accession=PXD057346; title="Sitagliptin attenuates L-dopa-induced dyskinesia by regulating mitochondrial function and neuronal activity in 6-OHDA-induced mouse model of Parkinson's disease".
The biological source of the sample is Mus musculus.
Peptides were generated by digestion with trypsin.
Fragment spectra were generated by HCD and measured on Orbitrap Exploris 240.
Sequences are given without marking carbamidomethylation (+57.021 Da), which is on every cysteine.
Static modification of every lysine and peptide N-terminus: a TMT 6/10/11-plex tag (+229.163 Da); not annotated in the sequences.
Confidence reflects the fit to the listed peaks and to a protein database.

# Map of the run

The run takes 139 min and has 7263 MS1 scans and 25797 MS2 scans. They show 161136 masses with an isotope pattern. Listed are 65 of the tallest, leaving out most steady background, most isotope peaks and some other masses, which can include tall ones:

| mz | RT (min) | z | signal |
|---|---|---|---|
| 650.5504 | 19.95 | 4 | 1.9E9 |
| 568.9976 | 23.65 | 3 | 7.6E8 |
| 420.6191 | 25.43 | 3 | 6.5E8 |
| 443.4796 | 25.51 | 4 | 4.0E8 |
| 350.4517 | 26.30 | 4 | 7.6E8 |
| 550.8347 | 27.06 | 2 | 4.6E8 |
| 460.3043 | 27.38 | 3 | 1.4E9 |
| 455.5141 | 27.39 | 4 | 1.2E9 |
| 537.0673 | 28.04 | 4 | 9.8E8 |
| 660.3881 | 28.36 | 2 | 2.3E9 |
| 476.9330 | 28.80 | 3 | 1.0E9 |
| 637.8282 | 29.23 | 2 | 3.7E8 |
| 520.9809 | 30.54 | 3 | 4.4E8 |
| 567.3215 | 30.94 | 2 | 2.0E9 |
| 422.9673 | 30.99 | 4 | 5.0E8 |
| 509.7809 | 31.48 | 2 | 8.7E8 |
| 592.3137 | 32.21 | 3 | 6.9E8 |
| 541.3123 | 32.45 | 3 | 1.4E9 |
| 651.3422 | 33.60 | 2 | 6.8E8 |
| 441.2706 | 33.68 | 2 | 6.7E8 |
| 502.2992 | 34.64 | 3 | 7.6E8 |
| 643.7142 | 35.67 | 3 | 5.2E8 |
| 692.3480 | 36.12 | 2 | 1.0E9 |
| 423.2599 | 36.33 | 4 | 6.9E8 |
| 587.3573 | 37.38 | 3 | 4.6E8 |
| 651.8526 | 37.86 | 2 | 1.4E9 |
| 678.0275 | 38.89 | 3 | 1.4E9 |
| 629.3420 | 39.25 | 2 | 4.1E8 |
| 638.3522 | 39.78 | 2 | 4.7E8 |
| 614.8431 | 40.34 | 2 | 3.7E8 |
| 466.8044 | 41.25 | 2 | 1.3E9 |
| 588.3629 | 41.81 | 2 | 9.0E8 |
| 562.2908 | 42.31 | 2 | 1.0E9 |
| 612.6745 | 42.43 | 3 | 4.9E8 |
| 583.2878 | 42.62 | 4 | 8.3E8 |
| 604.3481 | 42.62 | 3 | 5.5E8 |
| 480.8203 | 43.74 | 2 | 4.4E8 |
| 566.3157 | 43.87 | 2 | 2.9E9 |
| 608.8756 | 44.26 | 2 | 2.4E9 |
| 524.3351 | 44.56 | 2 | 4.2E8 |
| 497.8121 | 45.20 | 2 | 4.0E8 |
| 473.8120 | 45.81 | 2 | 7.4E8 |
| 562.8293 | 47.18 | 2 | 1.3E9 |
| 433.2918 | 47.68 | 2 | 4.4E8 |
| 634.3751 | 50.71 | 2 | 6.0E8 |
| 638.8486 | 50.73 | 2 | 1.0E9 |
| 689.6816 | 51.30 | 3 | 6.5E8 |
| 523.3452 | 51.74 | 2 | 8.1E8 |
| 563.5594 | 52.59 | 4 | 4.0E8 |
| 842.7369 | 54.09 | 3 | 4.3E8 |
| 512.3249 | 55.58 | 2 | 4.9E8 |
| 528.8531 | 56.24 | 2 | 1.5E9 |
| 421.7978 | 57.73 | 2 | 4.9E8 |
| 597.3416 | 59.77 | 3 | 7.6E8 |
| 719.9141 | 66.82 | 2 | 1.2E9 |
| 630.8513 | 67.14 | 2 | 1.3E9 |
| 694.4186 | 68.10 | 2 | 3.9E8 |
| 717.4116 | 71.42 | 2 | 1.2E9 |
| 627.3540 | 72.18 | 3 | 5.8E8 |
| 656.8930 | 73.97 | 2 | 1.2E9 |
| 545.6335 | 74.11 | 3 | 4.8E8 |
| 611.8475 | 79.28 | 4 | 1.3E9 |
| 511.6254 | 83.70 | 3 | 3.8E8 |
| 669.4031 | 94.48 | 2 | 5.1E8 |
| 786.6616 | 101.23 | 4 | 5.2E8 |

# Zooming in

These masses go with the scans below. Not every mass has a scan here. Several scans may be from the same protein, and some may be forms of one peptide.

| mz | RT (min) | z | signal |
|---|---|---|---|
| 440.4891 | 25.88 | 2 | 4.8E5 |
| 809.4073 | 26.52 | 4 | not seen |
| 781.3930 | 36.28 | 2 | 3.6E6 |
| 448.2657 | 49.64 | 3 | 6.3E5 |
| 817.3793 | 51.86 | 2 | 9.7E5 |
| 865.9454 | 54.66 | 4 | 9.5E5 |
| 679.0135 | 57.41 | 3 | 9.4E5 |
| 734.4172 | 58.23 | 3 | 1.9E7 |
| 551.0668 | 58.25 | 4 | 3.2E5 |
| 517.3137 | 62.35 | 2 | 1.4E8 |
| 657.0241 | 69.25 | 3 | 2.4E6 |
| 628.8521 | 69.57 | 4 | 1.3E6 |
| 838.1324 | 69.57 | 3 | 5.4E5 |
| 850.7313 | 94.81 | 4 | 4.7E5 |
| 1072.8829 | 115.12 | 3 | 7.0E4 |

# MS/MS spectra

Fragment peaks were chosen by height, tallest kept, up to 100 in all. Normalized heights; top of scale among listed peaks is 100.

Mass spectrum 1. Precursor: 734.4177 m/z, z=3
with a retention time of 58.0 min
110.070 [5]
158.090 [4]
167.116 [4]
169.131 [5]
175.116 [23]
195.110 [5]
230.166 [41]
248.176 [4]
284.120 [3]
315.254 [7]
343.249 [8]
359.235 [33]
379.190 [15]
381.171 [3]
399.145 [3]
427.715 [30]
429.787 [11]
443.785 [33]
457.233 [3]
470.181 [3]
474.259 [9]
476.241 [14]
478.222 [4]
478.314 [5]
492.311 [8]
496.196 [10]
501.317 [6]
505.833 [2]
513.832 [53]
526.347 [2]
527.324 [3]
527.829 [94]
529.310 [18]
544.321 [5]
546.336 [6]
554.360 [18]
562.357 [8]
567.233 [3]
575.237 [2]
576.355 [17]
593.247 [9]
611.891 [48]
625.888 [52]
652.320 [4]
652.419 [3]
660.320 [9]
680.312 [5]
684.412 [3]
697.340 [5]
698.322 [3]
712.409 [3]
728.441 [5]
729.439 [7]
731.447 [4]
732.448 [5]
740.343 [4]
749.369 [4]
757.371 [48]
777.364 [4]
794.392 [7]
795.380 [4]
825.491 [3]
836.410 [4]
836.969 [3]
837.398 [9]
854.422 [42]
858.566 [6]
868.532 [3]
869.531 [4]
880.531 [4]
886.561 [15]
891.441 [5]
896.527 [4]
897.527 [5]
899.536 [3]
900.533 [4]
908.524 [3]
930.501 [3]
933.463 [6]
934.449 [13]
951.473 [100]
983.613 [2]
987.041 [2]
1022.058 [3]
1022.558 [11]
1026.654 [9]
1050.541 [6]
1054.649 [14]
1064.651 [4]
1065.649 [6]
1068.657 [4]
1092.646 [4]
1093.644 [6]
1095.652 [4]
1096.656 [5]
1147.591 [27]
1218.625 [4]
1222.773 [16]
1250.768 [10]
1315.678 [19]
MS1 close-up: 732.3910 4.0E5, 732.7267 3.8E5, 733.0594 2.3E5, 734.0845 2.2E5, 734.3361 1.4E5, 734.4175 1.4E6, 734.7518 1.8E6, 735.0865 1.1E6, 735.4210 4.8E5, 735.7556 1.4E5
Best match: LGEKPAPVPPPGEDALR
ID confidence: very high
Other contenders: nothing close
Protein: Synaptotagmin-7 (Syt7, A0A498WGM0)
Assignments: 158.090 (y1-NH3), 167.116 (int PP-CO), 175.116 (y1), 195.110 (int PP), 230.166 (whole tag), 284.120 (int PGE), 315.254 (a1), 343.249 (b1), 359.235 (y3), 379.190 (y7^2+), 381.171 (int PPGE), 399.145 (int PGED), 427.715 (y8^2+), 443.785 (b4^2+), 457.233 (y4-NH3), 470.181 (int PGEDA), 474.259 (y4), 476.241 (y9^2+), 478.222 (int PPPGE), 492.311 (b5^2+), 496.196 (int PPGED), 501.317 (a3), 526.347 (int KPA), 527.829 (b6^2+), 529.310 (b3), 544.321 (int GEK), 567.233 (int PPGEDA), 576.355 (b7^2+), 593.247 (int PPPGED), 625.888 (b8^2+), 660.320 (y6), 740.343 (y7-NH3), 757.371 (y7), 836.410 (y8-H2O), 836.969 (y14^2+), 837.398 (y8-NH3), 854.422 (y8), 858.566 (a4), 869.531 (b4-NH3), 886.561 (b4), 933.463 (y9-H2O), 934.449 (y9-NH3), 951.473 (y9), 983.613 (b5), 1026.654 (a6), 1050.541 (y10), 1054.649 (b6), 1147.591 (y11), 1218.625 (y12), 1222.773 (a8), 1250.768 (b8), 1315.678 (y13)

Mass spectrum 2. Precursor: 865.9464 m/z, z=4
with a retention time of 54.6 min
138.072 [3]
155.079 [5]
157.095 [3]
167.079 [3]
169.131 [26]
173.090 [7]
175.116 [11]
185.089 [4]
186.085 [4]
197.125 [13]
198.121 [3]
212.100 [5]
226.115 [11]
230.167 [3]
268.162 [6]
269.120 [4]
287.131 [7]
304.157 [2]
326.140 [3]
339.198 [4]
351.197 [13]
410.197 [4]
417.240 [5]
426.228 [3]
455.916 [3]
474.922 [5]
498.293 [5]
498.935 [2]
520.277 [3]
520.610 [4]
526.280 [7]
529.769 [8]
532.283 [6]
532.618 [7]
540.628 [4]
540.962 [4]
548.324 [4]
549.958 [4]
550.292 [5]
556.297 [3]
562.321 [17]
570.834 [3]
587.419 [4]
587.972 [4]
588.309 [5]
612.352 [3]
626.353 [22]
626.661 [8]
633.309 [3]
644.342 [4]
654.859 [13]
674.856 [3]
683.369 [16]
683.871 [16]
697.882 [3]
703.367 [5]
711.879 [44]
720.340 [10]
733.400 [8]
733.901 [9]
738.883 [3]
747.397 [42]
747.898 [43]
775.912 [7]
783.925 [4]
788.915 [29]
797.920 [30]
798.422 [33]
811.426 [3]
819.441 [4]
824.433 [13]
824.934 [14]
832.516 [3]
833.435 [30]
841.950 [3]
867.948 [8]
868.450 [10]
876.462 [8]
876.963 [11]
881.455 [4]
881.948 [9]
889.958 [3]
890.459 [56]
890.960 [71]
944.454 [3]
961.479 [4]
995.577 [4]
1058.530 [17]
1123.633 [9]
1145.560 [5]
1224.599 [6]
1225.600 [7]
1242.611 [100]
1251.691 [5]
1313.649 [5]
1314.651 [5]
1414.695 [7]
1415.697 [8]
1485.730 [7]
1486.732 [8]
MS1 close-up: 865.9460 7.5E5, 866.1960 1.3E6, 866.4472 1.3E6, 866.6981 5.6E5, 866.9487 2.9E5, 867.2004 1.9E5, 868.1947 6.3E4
Best match: KASSYQQGGGATANPVATAPSPQLSSEIER
ID confidence: very high
Other contenders: nothing close
Protein: E3 ubiquitin-protein ligase CBL (Cbl, P22682)
Assignments: 155.079 (int AT-H2O), 157.095 (int PS-CO), 167.079 (int PS-H2O), 169.131 (int PV-CO), 173.090 (int AT), 175.116 (y1), 185.089 (int PS), 186.085 (int QG), 197.125 (int PV), 198.121 (int PQ-CO), 212.100 (int NP), 226.115 (int PQ), 230.167 (whole tag), 268.162 (int PVA), 287.131 (y2-NH3), 304.157 (y2), 339.198 (int PQL), 410.197 (int PSPQ), 417.240 (y3), 426.228 (int SPQL), 498.293 (b5^2+), 529.769 (y9^2+), 562.321 (b6^2+), 587.419 (b1), 626.353 (b7^2+), 633.309 (y5), 654.859 (b8^2+), 674.856 (b9-NH3^2+), 683.369 (b9^2+), 683.871 (b9^2+ 13C), 703.367 (b10-NH3^2+), 711.879 (b10^2+), 720.340 (y6), 738.883 (b11-NH3^2+), 747.397 (b11^2+), 747.898 (b11^2+ 13C), 788.915 (b12-H2O^2+), 797.920 (b12^2+), 798.422 (b12^2+ 13C), 824.433 (b13-H2O^2+), 824.934 (b13-H2O^2+ 13C), 832.516 (b4), 881.455 (b14-H2O^2+), 881.948 (b14-NH3^2+), 890.459 (b14^2+), 890.960 (b14^2+ 13C), 944.454 (y8-NH3), 961.479 (y8), 995.577 (b5), 1058.530 (y9), 1123.633 (b6), 1145.560 (y10), 1224.599 (y11-H2O), 1225.600 (y11-H2O 13C), 1242.611 (y11), 1251.691 (b7), 1313.649 (y12), 1314.651 (y12 13C), 1414.695 (y13), 1415.697 (y13 13C), 1485.730 (y14), 1486.732 (y14 13C)

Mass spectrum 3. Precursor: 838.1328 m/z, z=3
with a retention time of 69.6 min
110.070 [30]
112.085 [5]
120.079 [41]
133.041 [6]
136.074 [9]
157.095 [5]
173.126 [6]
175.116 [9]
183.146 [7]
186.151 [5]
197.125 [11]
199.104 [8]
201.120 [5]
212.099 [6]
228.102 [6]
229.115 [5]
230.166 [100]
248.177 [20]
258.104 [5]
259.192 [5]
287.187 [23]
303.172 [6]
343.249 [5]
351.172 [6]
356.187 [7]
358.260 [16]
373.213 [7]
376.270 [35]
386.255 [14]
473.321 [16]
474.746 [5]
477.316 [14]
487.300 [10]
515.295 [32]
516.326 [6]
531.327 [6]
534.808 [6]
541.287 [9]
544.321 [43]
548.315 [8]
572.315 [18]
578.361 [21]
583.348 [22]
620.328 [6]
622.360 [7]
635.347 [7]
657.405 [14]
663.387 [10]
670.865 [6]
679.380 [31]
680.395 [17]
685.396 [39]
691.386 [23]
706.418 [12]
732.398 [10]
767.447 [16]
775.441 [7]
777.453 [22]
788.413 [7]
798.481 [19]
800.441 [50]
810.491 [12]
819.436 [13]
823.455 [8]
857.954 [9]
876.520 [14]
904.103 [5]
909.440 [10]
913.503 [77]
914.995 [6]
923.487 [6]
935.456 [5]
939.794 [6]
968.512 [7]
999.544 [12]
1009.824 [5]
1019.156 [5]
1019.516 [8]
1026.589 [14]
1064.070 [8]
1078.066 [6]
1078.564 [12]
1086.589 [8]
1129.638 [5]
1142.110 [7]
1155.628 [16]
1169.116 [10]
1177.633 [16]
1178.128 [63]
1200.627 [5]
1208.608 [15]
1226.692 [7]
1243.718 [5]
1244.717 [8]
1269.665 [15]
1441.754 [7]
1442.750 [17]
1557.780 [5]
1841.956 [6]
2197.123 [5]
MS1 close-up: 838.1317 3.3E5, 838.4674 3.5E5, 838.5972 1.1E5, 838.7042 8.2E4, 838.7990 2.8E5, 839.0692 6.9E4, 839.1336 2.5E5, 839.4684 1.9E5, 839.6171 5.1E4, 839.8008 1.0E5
Best match: GVEGLIDIENPNRVAQTTK
ID confidence: very high
Other contenders: nothing close
Protein: 28 kDa heat- and acid-stable phosphoprotein (Pdap1, Q3UHX2)
Assignments: 112.085 (Imm-R-NH3), 230.166 (whole tag), 259.192 (a1), 287.187 (b1), 358.260 (a2), 376.270 (y1), 386.255 (b2), 477.316 (y2), 487.300 (a3), 515.295 (b3), 544.321 (a4), 572.315 (b4), 578.361 (y3), 622.360 (y9^2+), 657.405 (a5), 670.865 (y10-NH3^2+), 679.380 (y10^2+), 685.396 (b5), 706.418 (y4), 777.453 (y5), 798.481 (b6), 800.441 (y12^2+), 857.954 (y13^2+), 876.520 (y6), 913.503 (b7), 999.544 (y16^2+), 1026.589 (b8), 1064.070 (y17^2+), 1129.638 (y8-NH3), 1155.628 (b9), 1226.692 (y9-NH3), 1243.718 (y9), 1244.717 (y9 13C), 1269.665 (b10)

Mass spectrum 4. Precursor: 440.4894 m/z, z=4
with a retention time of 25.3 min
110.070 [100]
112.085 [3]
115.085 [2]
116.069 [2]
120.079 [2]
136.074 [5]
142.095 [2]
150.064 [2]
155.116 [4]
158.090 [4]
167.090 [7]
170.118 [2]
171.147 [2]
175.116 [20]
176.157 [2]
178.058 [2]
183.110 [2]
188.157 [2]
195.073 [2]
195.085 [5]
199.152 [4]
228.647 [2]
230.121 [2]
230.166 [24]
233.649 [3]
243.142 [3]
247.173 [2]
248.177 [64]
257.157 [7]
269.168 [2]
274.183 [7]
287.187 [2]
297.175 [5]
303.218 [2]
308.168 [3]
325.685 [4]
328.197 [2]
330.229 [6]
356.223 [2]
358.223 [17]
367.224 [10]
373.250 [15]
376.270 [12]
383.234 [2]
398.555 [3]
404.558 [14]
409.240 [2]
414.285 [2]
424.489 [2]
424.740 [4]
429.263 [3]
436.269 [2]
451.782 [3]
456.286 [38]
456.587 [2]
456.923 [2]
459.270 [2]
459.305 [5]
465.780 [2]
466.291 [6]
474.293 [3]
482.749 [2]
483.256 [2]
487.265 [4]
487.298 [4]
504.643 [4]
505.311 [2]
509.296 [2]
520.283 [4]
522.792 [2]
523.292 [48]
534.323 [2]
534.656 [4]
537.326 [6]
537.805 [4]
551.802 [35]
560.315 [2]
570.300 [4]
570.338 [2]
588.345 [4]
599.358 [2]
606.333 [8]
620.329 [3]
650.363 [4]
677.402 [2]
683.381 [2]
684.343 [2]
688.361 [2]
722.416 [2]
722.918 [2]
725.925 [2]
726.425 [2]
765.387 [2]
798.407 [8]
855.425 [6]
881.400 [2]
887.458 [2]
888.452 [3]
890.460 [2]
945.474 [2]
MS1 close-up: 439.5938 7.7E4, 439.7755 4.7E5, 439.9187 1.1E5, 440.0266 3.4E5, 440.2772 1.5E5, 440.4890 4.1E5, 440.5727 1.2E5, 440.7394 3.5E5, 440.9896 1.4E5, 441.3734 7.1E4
Best match: none found

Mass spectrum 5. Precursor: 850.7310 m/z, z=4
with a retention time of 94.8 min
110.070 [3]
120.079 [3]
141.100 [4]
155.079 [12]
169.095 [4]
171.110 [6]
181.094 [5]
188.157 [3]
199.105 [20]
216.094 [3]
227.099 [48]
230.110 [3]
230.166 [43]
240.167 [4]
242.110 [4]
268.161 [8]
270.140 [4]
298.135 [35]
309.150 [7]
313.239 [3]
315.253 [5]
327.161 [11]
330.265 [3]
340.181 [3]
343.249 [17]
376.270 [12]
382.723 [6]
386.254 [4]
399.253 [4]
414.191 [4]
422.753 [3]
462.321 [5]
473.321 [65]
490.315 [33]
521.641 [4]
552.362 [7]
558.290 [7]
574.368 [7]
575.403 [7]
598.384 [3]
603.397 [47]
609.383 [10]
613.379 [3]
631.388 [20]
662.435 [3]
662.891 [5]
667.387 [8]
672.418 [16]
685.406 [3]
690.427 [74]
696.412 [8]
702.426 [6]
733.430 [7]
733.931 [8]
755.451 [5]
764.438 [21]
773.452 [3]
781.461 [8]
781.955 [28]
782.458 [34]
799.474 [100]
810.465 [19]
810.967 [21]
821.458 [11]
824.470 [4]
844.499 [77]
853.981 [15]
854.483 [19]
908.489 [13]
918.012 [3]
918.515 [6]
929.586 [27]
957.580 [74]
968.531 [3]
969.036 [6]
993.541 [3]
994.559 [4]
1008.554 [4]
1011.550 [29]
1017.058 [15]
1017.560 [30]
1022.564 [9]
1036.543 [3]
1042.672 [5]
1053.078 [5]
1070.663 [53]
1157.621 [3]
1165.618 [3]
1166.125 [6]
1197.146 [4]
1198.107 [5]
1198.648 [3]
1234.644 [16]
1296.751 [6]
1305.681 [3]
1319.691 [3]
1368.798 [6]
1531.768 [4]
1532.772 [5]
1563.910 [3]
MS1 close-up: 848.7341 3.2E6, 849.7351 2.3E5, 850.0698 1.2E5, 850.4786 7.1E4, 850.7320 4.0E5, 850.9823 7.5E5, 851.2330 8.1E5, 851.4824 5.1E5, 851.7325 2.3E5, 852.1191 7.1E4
Best match: LFISPGLLPEAPTQSGPPKPDPAGTPK
ID confidence: very high
Other contenders: nothing close
Protein: Protein GPR108 (Gpr108, Q91WD0)
Assignments: 120.079 (Imm-F), 141.100 (int AP-CO), 155.079 (int PG), 169.095 (int AP), 171.110 (int GL), 181.094 (int PT-H2O), 199.105 (int PT), 216.094 (int QS), 227.099 (int PE), 230.110 (int TQ), 230.166 (whole tag), 242.110 (int SPG), 268.161 (int PGL), 270.140 (int APT), 298.135 (int PEA), 309.150 (int PTQ-H2O), 315.253 (a1), 327.161 (int PTQ), 340.181 (int LPE), 343.249 (b1), 376.270 (y1), 414.191 (int PTQS), 462.321 (a2), 473.321 (y2), 490.315 (b2), 521.641 (y11^3+), 552.362 (int PPK), 574.368 (y3), 575.403 (a3), 603.397 (b3), 609.383 (int GPPK), 613.379 (y4-H2O), 631.388 (y4), 662.435 (a4), 667.387 (int PKPD), 672.418 (b4-H2O), 690.427 (b4), 702.426 (y5), 733.430 (y10^2+), 733.931 (y10^2+ 13C), 764.438 (int PPKPD), 781.461 (y6-H2O), 781.955 (y11^2+), 782.458 (y11^2+ 13C), 799.474 (y6), 810.465 (y12^2+), 810.967 (y12^2+ 13C), 844.499 (b6), 853.981 (y13^2+), 854.483 (y13^2+ 13C), 918.012 (y14^2+), 918.515 (y14^2+ 13C), 929.586 (a7), 957.580 (b7), 968.531 (y15^2+), 969.036 (y15^2+ 13C), 993.541 (y8-H2O), 1011.550 (y8), 1017.058 (y16^2+), 1017.560 (y16^2+ 13C), 1042.672 (a8), 1070.663 (b8), 1165.618 (y19^2+), 1166.125 (y19^2+ 13C), 1296.751 (b10), 1368.798 (y9)

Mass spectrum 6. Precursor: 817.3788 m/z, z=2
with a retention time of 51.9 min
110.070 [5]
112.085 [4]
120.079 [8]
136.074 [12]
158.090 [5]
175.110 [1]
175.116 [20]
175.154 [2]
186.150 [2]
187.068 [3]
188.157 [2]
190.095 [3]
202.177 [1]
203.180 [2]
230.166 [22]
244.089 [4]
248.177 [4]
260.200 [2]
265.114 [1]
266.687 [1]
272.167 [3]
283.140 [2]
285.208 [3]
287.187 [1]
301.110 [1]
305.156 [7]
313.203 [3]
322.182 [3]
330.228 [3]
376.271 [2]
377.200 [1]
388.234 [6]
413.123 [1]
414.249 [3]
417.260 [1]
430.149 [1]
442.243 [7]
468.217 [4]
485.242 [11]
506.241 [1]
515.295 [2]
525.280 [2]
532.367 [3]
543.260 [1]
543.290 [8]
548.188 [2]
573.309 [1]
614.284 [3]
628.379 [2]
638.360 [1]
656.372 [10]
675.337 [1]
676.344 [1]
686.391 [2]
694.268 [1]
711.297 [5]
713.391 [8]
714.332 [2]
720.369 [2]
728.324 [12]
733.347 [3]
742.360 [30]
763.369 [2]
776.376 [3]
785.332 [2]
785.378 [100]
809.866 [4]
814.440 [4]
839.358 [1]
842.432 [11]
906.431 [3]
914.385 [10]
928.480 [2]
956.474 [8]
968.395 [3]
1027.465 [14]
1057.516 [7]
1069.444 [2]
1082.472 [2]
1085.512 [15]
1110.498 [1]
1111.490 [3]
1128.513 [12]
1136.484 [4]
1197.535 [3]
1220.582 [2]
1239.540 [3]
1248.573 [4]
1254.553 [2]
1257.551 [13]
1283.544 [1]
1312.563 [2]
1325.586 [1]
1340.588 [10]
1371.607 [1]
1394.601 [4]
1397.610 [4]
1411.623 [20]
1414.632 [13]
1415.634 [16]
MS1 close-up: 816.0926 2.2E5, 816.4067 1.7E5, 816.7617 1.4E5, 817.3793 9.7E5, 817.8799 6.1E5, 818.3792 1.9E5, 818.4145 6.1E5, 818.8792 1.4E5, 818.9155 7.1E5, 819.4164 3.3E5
Best match: M[Oxidation]ETLGENEYFR
ID confidence: very high
Other contenders: nothing close
Protein: E3 ubiquitin-protein ligase CBL (Cbl, P22682)
Assignments: 112.085 (Imm-R-NH3), 120.079 (Imm-F), 136.074 (Imm-Y), 158.090 (y1-NH3), 175.116 (y1), 230.166 (whole tag), 301.110 (int GEN), 305.156 (y2-NH3), 322.182 (y2), 377.200 (b1), 430.149 (int GENE), 442.243 (b2-CH4SO), 468.217 (y3-NH3), 485.242 (y3), 506.241 (b2), 543.290 (b3-CH4SO), 614.284 (y4), 656.372 (b4-CH4SO), 711.297 (y5-NH3), 713.391 (b5-CH4SO), 720.369 (b4), 728.324 (y5), 785.378 (precursor-CH4SO^2+), 839.358 (y6-H2O), 842.432 (b6-CH4SO), 906.431 (b6), 914.385 (y7), 956.474 (b7-CH4SO), 1027.465 (y8), 1085.512 (b8-CH4SO), 1110.498 (y9-H2O), 1111.490 (y9-NH3), 1128.513 (y9), 1239.540 (y10-H2O), 1248.573 (b9-CH4SO), 1257.551 (y10), 1312.563 (b9)

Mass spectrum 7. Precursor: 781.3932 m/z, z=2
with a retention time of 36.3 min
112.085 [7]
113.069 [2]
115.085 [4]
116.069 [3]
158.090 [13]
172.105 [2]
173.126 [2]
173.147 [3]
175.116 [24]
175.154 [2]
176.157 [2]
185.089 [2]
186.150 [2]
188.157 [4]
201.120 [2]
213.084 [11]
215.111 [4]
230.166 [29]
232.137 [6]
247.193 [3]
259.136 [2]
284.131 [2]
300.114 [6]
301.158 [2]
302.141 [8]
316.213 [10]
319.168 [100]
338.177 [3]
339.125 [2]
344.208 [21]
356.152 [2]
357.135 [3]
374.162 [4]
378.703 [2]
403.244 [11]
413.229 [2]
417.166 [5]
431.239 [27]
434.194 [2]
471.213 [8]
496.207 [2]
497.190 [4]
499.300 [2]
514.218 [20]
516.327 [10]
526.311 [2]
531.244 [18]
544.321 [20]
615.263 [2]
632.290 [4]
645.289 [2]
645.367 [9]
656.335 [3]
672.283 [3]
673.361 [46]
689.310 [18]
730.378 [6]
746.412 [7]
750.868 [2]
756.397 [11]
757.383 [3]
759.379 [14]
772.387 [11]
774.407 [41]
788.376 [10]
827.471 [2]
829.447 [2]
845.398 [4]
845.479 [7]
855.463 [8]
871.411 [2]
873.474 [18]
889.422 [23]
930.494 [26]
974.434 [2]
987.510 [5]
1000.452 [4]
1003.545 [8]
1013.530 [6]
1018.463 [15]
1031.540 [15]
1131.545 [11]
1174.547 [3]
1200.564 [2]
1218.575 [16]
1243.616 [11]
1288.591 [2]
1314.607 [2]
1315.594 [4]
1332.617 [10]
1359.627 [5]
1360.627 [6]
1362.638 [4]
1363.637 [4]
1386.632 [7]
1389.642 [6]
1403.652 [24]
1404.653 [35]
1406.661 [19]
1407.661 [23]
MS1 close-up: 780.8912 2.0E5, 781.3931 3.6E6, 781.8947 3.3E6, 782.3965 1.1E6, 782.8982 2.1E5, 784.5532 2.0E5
Best match: NSLETVGTPDSGR
ID confidence: very high
Other contenders: nothing close
Protein: Synaptotagmin-7 (Syt7, A0A498WGM0)
Assignments: 112.085 (Imm-R-NH3), 158.090 (y1-NH3), 173.126 (int SL-CO), 175.116 (y1), 185.089 (int PD-CO), 201.120 (int SL), 213.084 (int PD), 215.111 (y2-NH3), 230.166 (whole tag), 232.137 (y2), 300.114 (int PDS), 301.158 (y3-H2O), 302.141 (y3-NH3), 316.213 (a1), 319.168 (y3), 344.208 (b1), 357.135 (int PDSG), 403.244 (a2), 413.229 (b2-H2O), 417.166 (y4-NH3), 431.239 (b2), 434.194 (y4), 514.218 (y5-NH3), 516.327 (a3), 526.311 (b3-H2O), 531.244 (y5), 544.321 (b3), 615.263 (y6-NH3), 632.290 (y6), 645.367 (a4), 656.335 (b4-NH3), 672.283 (y7-NH3), 673.361 (b4), 689.310 (y7), 746.412 (a5), 756.397 (b5-H2O), 757.383 (b5-NH3), 772.387 (precursor-H2O^2+), 774.407 (b5), 788.376 (y8), 845.479 (a6), 855.463 (b6-H2O), 871.411 (y9-H2O), 873.474 (b6), 889.422 (y9), 930.494 (b7), 1000.452 (y10-H2O), 1003.545 (a8), 1013.530 (b8-H2O), 1018.463 (y10), 1031.540 (b8), 1131.545 (y11), 1200.564 (y12-H2O), 1218.575 (y12), 1243.616 (b10)

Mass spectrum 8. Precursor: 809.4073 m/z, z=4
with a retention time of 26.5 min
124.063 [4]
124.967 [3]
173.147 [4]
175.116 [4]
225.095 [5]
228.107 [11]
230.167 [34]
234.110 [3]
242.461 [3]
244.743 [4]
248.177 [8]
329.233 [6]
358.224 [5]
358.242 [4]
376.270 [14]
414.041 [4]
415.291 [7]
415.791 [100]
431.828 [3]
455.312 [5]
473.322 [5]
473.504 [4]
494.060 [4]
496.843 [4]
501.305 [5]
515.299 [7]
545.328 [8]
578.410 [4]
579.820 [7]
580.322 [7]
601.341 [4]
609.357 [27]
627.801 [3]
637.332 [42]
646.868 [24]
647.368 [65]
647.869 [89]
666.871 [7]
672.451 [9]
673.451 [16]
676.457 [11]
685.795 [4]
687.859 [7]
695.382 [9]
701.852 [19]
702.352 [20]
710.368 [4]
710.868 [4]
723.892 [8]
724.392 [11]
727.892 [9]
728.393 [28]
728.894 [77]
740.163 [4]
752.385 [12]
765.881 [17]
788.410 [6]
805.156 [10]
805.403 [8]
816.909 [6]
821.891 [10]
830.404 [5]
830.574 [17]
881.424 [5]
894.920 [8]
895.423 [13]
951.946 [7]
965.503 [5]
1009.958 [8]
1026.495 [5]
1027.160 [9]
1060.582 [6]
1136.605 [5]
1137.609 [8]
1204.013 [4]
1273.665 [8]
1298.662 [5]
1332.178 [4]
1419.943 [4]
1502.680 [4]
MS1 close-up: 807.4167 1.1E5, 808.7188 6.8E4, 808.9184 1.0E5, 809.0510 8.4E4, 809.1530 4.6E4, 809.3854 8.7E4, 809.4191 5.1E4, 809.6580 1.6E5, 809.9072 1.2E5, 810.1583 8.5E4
Best match: QKANEEDEQEEGGDGASGDPKK
ID confidence: very high
Other contenders: nothing close
Protein: 28 kDa heat- and acid-stable phosphoprotein (Pdap1, Q3UHX2)
Assignments: 230.167 (whole tag), 358.224 (b1), 358.242 (b2^2+), 376.270 (y1), 415.791 (y3^2+), 515.299 (b5^2+), 545.328 (y6^2+), 579.820 (b6^2+), 580.322 (b6^2+ 13C), 609.357 (y8^2+), 637.332 (b7^2+), 666.871 (y9^2+), 695.382 (y10^2+), 701.852 (b8^2+), 702.352 (b8^2+ 13C), 723.892 (y11^2+), 724.392 (y11^2+ 13C), 765.881 (b9^2+), 788.410 (y12^2+), 805.156 (precursor-NH3^4+), 805.403 (precursor-NH3^4+ 13C), 821.891 (b10-NH3^2+), 830.404 (b10^2+), 830.574 (y3), 894.920 (b11^2+), 895.423 (b11^2+ 13C), 951.946 (b13^2+), 1273.665 (b7)

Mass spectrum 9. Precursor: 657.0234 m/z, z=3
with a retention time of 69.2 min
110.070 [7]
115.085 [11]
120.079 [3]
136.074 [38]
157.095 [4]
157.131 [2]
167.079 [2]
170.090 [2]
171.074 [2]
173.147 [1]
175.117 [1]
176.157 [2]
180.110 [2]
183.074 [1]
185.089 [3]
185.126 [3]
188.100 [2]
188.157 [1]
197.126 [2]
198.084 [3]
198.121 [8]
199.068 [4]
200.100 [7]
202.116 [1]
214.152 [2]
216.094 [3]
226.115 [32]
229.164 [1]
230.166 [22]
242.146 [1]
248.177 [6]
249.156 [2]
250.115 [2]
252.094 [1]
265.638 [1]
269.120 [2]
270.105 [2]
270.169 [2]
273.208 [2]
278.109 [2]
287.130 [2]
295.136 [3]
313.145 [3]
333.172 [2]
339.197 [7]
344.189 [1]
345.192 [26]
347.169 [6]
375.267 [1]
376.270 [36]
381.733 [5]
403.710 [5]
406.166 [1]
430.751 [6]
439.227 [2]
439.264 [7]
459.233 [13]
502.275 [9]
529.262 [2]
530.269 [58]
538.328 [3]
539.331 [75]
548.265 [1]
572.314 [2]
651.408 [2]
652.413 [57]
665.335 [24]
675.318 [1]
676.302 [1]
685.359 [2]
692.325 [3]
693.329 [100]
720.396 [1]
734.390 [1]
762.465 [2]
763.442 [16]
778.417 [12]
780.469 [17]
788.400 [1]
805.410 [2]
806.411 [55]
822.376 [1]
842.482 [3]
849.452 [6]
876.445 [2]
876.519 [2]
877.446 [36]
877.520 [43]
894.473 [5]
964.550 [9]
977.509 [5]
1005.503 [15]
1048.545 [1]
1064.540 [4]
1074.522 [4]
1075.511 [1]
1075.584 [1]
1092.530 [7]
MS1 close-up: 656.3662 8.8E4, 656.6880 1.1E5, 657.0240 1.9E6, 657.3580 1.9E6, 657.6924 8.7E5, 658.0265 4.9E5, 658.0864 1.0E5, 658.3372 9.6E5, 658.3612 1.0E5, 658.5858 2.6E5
Best match: N[Deamidated]NAYLAQSPQLYK
ID confidence: very high
Other contenders: nothing close
Protein: Aspartate--tRNA ligase, cytoplasmic (Dars1, Q922B2)
Assignments: 136.074 (Imm-Y), 157.095 (int SP-CO), 157.131 (int LA-CO), 167.079 (int SP-H2O), 185.089 (int SP), 185.126 (int LA), 188.100 (int QS-CO), 198.084 (int QS-H2O), 198.121 (int PQ-CO), 200.100 (int AQ), 214.152 (int QL-CO), 216.094 (int QS), 226.115 (int PQ), 230.166 (whole tag), 242.146 (int QL), 269.120 (int AQS-H2O), 270.169 (y2^2+), 287.130 (int AQS), 295.136 (int QSP-H2O), 313.145 (int QSP), 339.197 (int PQL), 345.192 (b1), 376.270 (y1), 430.751 (y5-NH3^2+), 439.264 (y5^2+), 459.233 (b2), 502.275 (a3), 530.269 (b3), 539.331 (y2), 652.413 (y3), 665.335 (a4), 675.318 (b4-H2O), 676.302 (b4-NH3), 693.329 (b4), 720.396 (y10^2+), 763.442 (y4-NH3), 778.417 (a5), 780.469 (y4), 788.400 (b5-H2O), 806.411 (b5), 849.452 (a6), 877.446 (b6), 877.520 (y5), 964.550 (y6), 977.509 (a7), 1005.503 (b7), 1064.540 (a8), 1074.522 (b8-H2O), 1075.511 (b8-NH3), 1075.584 (y7-NH3), 1092.530 (b8)

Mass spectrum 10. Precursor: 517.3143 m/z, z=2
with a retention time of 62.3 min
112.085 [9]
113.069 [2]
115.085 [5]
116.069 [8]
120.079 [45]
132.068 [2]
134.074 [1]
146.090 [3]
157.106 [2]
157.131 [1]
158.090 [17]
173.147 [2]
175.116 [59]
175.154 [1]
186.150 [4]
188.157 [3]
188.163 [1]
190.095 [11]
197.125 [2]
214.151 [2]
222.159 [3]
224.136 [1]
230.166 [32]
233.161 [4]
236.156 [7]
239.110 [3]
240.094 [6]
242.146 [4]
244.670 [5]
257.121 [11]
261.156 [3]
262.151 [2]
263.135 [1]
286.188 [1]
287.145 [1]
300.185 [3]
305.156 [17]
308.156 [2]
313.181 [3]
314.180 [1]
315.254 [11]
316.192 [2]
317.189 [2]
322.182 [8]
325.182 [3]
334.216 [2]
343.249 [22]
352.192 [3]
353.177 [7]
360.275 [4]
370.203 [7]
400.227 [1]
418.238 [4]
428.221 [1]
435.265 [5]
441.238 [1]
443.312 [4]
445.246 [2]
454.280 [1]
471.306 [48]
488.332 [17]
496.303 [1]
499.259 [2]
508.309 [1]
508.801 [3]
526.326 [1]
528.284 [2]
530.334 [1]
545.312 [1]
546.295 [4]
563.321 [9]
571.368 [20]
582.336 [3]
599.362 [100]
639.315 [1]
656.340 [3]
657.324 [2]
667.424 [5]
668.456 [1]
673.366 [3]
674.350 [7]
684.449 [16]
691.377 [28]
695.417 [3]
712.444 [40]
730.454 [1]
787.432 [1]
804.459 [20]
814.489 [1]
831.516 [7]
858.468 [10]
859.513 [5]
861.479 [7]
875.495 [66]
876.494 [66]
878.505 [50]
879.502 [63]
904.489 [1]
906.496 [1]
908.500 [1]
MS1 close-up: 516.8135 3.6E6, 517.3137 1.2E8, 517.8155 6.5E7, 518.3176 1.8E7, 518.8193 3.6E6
Best match: unknown

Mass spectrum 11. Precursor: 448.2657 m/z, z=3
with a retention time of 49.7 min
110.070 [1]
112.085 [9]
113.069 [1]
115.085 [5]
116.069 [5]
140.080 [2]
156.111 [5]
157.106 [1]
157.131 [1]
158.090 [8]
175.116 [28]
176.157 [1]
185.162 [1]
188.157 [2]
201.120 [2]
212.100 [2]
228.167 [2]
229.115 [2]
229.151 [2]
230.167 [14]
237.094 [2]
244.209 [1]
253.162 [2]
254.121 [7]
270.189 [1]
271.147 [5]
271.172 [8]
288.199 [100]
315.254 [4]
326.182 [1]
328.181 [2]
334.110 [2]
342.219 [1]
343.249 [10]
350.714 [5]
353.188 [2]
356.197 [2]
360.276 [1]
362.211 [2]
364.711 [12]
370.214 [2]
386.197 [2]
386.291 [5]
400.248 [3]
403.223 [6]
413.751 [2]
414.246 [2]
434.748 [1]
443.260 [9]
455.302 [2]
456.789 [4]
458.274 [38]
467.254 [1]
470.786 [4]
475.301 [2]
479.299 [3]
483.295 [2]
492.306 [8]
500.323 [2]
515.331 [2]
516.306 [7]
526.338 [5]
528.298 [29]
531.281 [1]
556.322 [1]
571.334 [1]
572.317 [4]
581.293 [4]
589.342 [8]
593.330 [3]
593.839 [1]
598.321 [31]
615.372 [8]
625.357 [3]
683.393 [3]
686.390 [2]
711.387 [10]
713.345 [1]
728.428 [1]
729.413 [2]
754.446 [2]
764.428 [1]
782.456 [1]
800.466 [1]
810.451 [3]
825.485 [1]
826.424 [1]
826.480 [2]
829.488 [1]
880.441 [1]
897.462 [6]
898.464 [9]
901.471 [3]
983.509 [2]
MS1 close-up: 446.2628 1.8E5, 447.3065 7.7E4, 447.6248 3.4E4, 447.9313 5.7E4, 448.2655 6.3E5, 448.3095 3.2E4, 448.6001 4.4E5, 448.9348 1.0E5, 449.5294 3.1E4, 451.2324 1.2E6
Best match: LDNRVIDLR
ID confidence: very high
Other contenders: nothing close
Protein: Aspartate--tRNA ligase, cytoplasmic (Dars1, Q922B2)
Assignments: 112.085 (Imm-R-NH3), 157.106 (y1-H2O), 158.090 (y1-NH3), 175.116 (y1), 201.120 (int ID-CO), 229.115 (int ID), 230.167 (whole tag), 270.189 (y2-H2O), 271.147 (int NR), 271.172 (y2-NH3), 288.199 (y2), 315.254 (a1), 328.181 (int VID), 343.249 (b1), 356.197 (b4-NH3^2+), 364.711 (b4^2+), 370.214 (int NRV), 386.197 (y3-NH3), 403.223 (y3), 414.246 (b5^2+), 434.748 (y7-NH3^2+), 443.260 (y7^2+), 458.274 (b2), 470.786 (b6^2+), 483.295 (int NRVI), 516.306 (y4), 528.298 (b7^2+), 572.317 (b3), 615.372 (y5), 711.387 (b4-NH3), 754.446 (y6-NH3), 810.451 (b5-NH3), 983.509 (y8-NH3)

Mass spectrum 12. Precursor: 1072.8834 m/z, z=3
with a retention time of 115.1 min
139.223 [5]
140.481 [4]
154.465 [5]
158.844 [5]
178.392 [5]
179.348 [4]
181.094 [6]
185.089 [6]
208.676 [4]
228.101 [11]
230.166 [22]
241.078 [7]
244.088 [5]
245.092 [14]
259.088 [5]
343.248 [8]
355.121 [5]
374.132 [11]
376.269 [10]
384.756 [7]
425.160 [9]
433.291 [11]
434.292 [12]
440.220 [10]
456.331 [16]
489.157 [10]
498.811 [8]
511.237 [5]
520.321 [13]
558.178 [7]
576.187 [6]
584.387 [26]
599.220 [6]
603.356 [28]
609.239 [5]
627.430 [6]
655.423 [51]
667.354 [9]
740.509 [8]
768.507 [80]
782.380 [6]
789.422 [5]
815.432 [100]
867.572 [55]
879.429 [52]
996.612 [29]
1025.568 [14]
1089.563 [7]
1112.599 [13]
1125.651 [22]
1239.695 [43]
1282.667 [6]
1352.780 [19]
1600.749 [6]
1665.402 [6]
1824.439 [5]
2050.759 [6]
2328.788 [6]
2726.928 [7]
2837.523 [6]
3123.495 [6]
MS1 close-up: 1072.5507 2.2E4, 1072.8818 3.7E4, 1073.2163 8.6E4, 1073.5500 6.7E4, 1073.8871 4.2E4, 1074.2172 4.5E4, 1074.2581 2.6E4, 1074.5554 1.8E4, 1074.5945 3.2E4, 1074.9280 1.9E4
Best match: LLQALVEENIISPM[Oxidation]EDSPIPDM[Oxidation]SGK
ID confidence: very high
Other contenders: nothing close
Protein: Transcriptional adapter 3 (Tada3, Q8R0L9)
Assignments: 185.089 (int SP), 230.166 (whole tag), 241.078 (int EE-H2O), 244.088 (int EN), 245.092 (int PM[Oxidation]), 259.088 (int EE), 343.248 (b1), 374.132 (int PM[Oxidation]E), 376.269 (y1), 433.291 (y2), 440.220 (y6^2+), 456.331 (b2), 489.157 (int PM[Oxidation]ED), 520.321 (y3), 576.187 (int PM[Oxidation]EDS), 584.387 (b3), 603.356 (y4-CH4SO), 627.430 (a4), 655.423 (b4), 667.354 (y4), 740.509 (a5), 768.507 (b5), 782.380 (y5), 815.432 (y6-CH4SO), 867.572 (b6), 879.429 (y6), 996.612 (b7), 1025.568 (y8-CH4SO), 1089.563 (y8), 1112.599 (y9-CH4SO), 1125.651 (b8), 1239.695 (b9), 1352.780 (b10), 1600.749 (y13-CH4SO)

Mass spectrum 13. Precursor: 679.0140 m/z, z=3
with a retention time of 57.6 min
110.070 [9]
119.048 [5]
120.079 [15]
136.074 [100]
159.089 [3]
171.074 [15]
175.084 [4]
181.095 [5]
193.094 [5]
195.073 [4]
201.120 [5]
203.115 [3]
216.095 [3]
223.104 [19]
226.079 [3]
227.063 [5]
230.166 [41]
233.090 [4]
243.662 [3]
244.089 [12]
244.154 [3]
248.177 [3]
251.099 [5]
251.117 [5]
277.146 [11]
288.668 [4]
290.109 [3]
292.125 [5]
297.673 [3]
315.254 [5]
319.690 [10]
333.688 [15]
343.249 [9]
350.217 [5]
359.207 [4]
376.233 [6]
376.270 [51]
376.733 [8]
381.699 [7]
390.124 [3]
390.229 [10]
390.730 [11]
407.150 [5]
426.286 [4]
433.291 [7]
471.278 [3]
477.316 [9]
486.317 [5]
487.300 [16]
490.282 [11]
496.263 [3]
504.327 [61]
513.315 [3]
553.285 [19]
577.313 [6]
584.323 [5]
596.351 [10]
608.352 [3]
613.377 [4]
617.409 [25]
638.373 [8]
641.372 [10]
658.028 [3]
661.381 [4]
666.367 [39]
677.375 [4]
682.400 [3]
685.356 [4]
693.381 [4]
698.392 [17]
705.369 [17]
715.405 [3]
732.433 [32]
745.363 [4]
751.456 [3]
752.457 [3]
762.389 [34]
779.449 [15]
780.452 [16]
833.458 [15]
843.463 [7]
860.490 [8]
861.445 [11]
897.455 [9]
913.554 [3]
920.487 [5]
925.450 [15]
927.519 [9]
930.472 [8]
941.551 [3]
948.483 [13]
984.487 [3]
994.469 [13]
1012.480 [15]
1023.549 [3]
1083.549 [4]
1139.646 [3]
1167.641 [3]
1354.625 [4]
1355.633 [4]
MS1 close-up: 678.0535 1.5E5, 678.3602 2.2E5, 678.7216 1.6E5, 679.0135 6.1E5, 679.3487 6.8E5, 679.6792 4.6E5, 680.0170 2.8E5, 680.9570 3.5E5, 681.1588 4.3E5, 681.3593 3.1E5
Best match: LM[Oxidation]SQGYSYQDIQK
ID confidence: very high
Other contenders: nothing close
Protein: E3 ubiquitin-protein ligase CBL (Cbl, P22682)
Assignments: 136.074 (Imm-Y), 216.095 (int SQ), 223.104 (int YS-CO), 230.166 (whole tag), 233.090 (int YS-H2O), 244.089 (int QD), 244.154 (y2-NH3^2+), 251.099 (int YS), 292.125 (int YQ), 315.254 (a1), 343.249 (b1), 376.270 (y1), 407.150 (int YQD), 426.286 (b2-CH4SO), 486.317 (y2-H2O), 487.300 (y2-NH3), 490.282 (b2), 504.327 (y2), 513.315 (b3-CH4SO), 577.313 (b3), 617.409 (y3), 641.372 (b4-CH4SO), 677.375 (a4), 698.392 (b5-CH4SO), 705.369 (b4), 715.405 (y4-NH3), 732.433 (y4), 745.363 (b5-NH3), 762.389 (b5), 843.463 (y5-NH3), 860.490 (y5), 897.455 (a6), 925.450 (b6), 948.483 (b7-CH4SO), 984.487 (a7), 994.469 (b7-H2O), 1012.480 (b7), 1023.549 (y6), 1354.625 (b10-CH4SO), 1355.633 (b10-CH4SO 13C)

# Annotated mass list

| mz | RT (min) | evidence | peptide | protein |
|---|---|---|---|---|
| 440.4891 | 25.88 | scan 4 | not assigned | - |
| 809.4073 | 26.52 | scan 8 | QKANEEDEQEEGGDGASGDPKK | Pdap1 |
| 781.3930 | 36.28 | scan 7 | NSLETVGTPDSGR | Syt7 |
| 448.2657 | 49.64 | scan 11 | LDNRVIDLR | Dars1 |
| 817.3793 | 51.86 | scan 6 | M[Oxidation]ETLGENEYFR | Cbl |
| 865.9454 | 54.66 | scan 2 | KASSYQQGGGATANPVATAPSPQLSSEIER | Cbl |
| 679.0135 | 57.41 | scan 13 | LM[Oxidation]SQGYSYQDIQK | Cbl |
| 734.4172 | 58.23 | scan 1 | LGEKPAPVPPPGEDALR | Syt7 |
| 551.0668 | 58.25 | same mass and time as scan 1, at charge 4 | LGEKPAPVPPPGEDALR | Syt7 |
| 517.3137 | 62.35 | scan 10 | not assigned | - |
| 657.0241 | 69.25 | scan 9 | N[Deamidated]NAYLAQSPQLYK | Dars1 |
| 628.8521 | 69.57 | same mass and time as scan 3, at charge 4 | GVEGLIDIENPNRVAQTTK | Pdap1 |
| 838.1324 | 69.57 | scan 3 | GVEGLIDIENPNRVAQTTK | Pdap1 |
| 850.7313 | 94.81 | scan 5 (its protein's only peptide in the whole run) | LFISPGLLPEAPTQSGPPKPDPAGTPK | Gpr108 (rests on one peptide) |
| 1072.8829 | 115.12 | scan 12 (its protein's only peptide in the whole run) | LLQALVEENIISPM[Oxidation]EDSPIPDM[Oxidation]SGK | Tada3 (rests on one peptide) |

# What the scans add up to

- Scans 1 and 7: 2 peptides of Synaptotagmin-7 (Syt7, A0A498WGM0). These scans cover residues 51-63 and 140-156 of its 687 residues.
- Scans 2, 6 and 13: 3 peptides of E3 ubiquitin-protein ligase CBL (Cbl, P22682). These scans cover residues 104-114 and 841-883 of its 913 residues.
- Scans 3 and 8: 2 peptides of 28 kDa heat- and acid-stable phosphoprotein (Pdap1, Q3UHX2). These scans cover residues 32-53 and 76-94 of its 181 residues.
- Scans 9 and 11: 2 peptides of Aspartate--tRNA ligase, cytoplasmic (Dars1, Q922B2). These scans cover residues 180-188 and 242-254 of its 501 residues.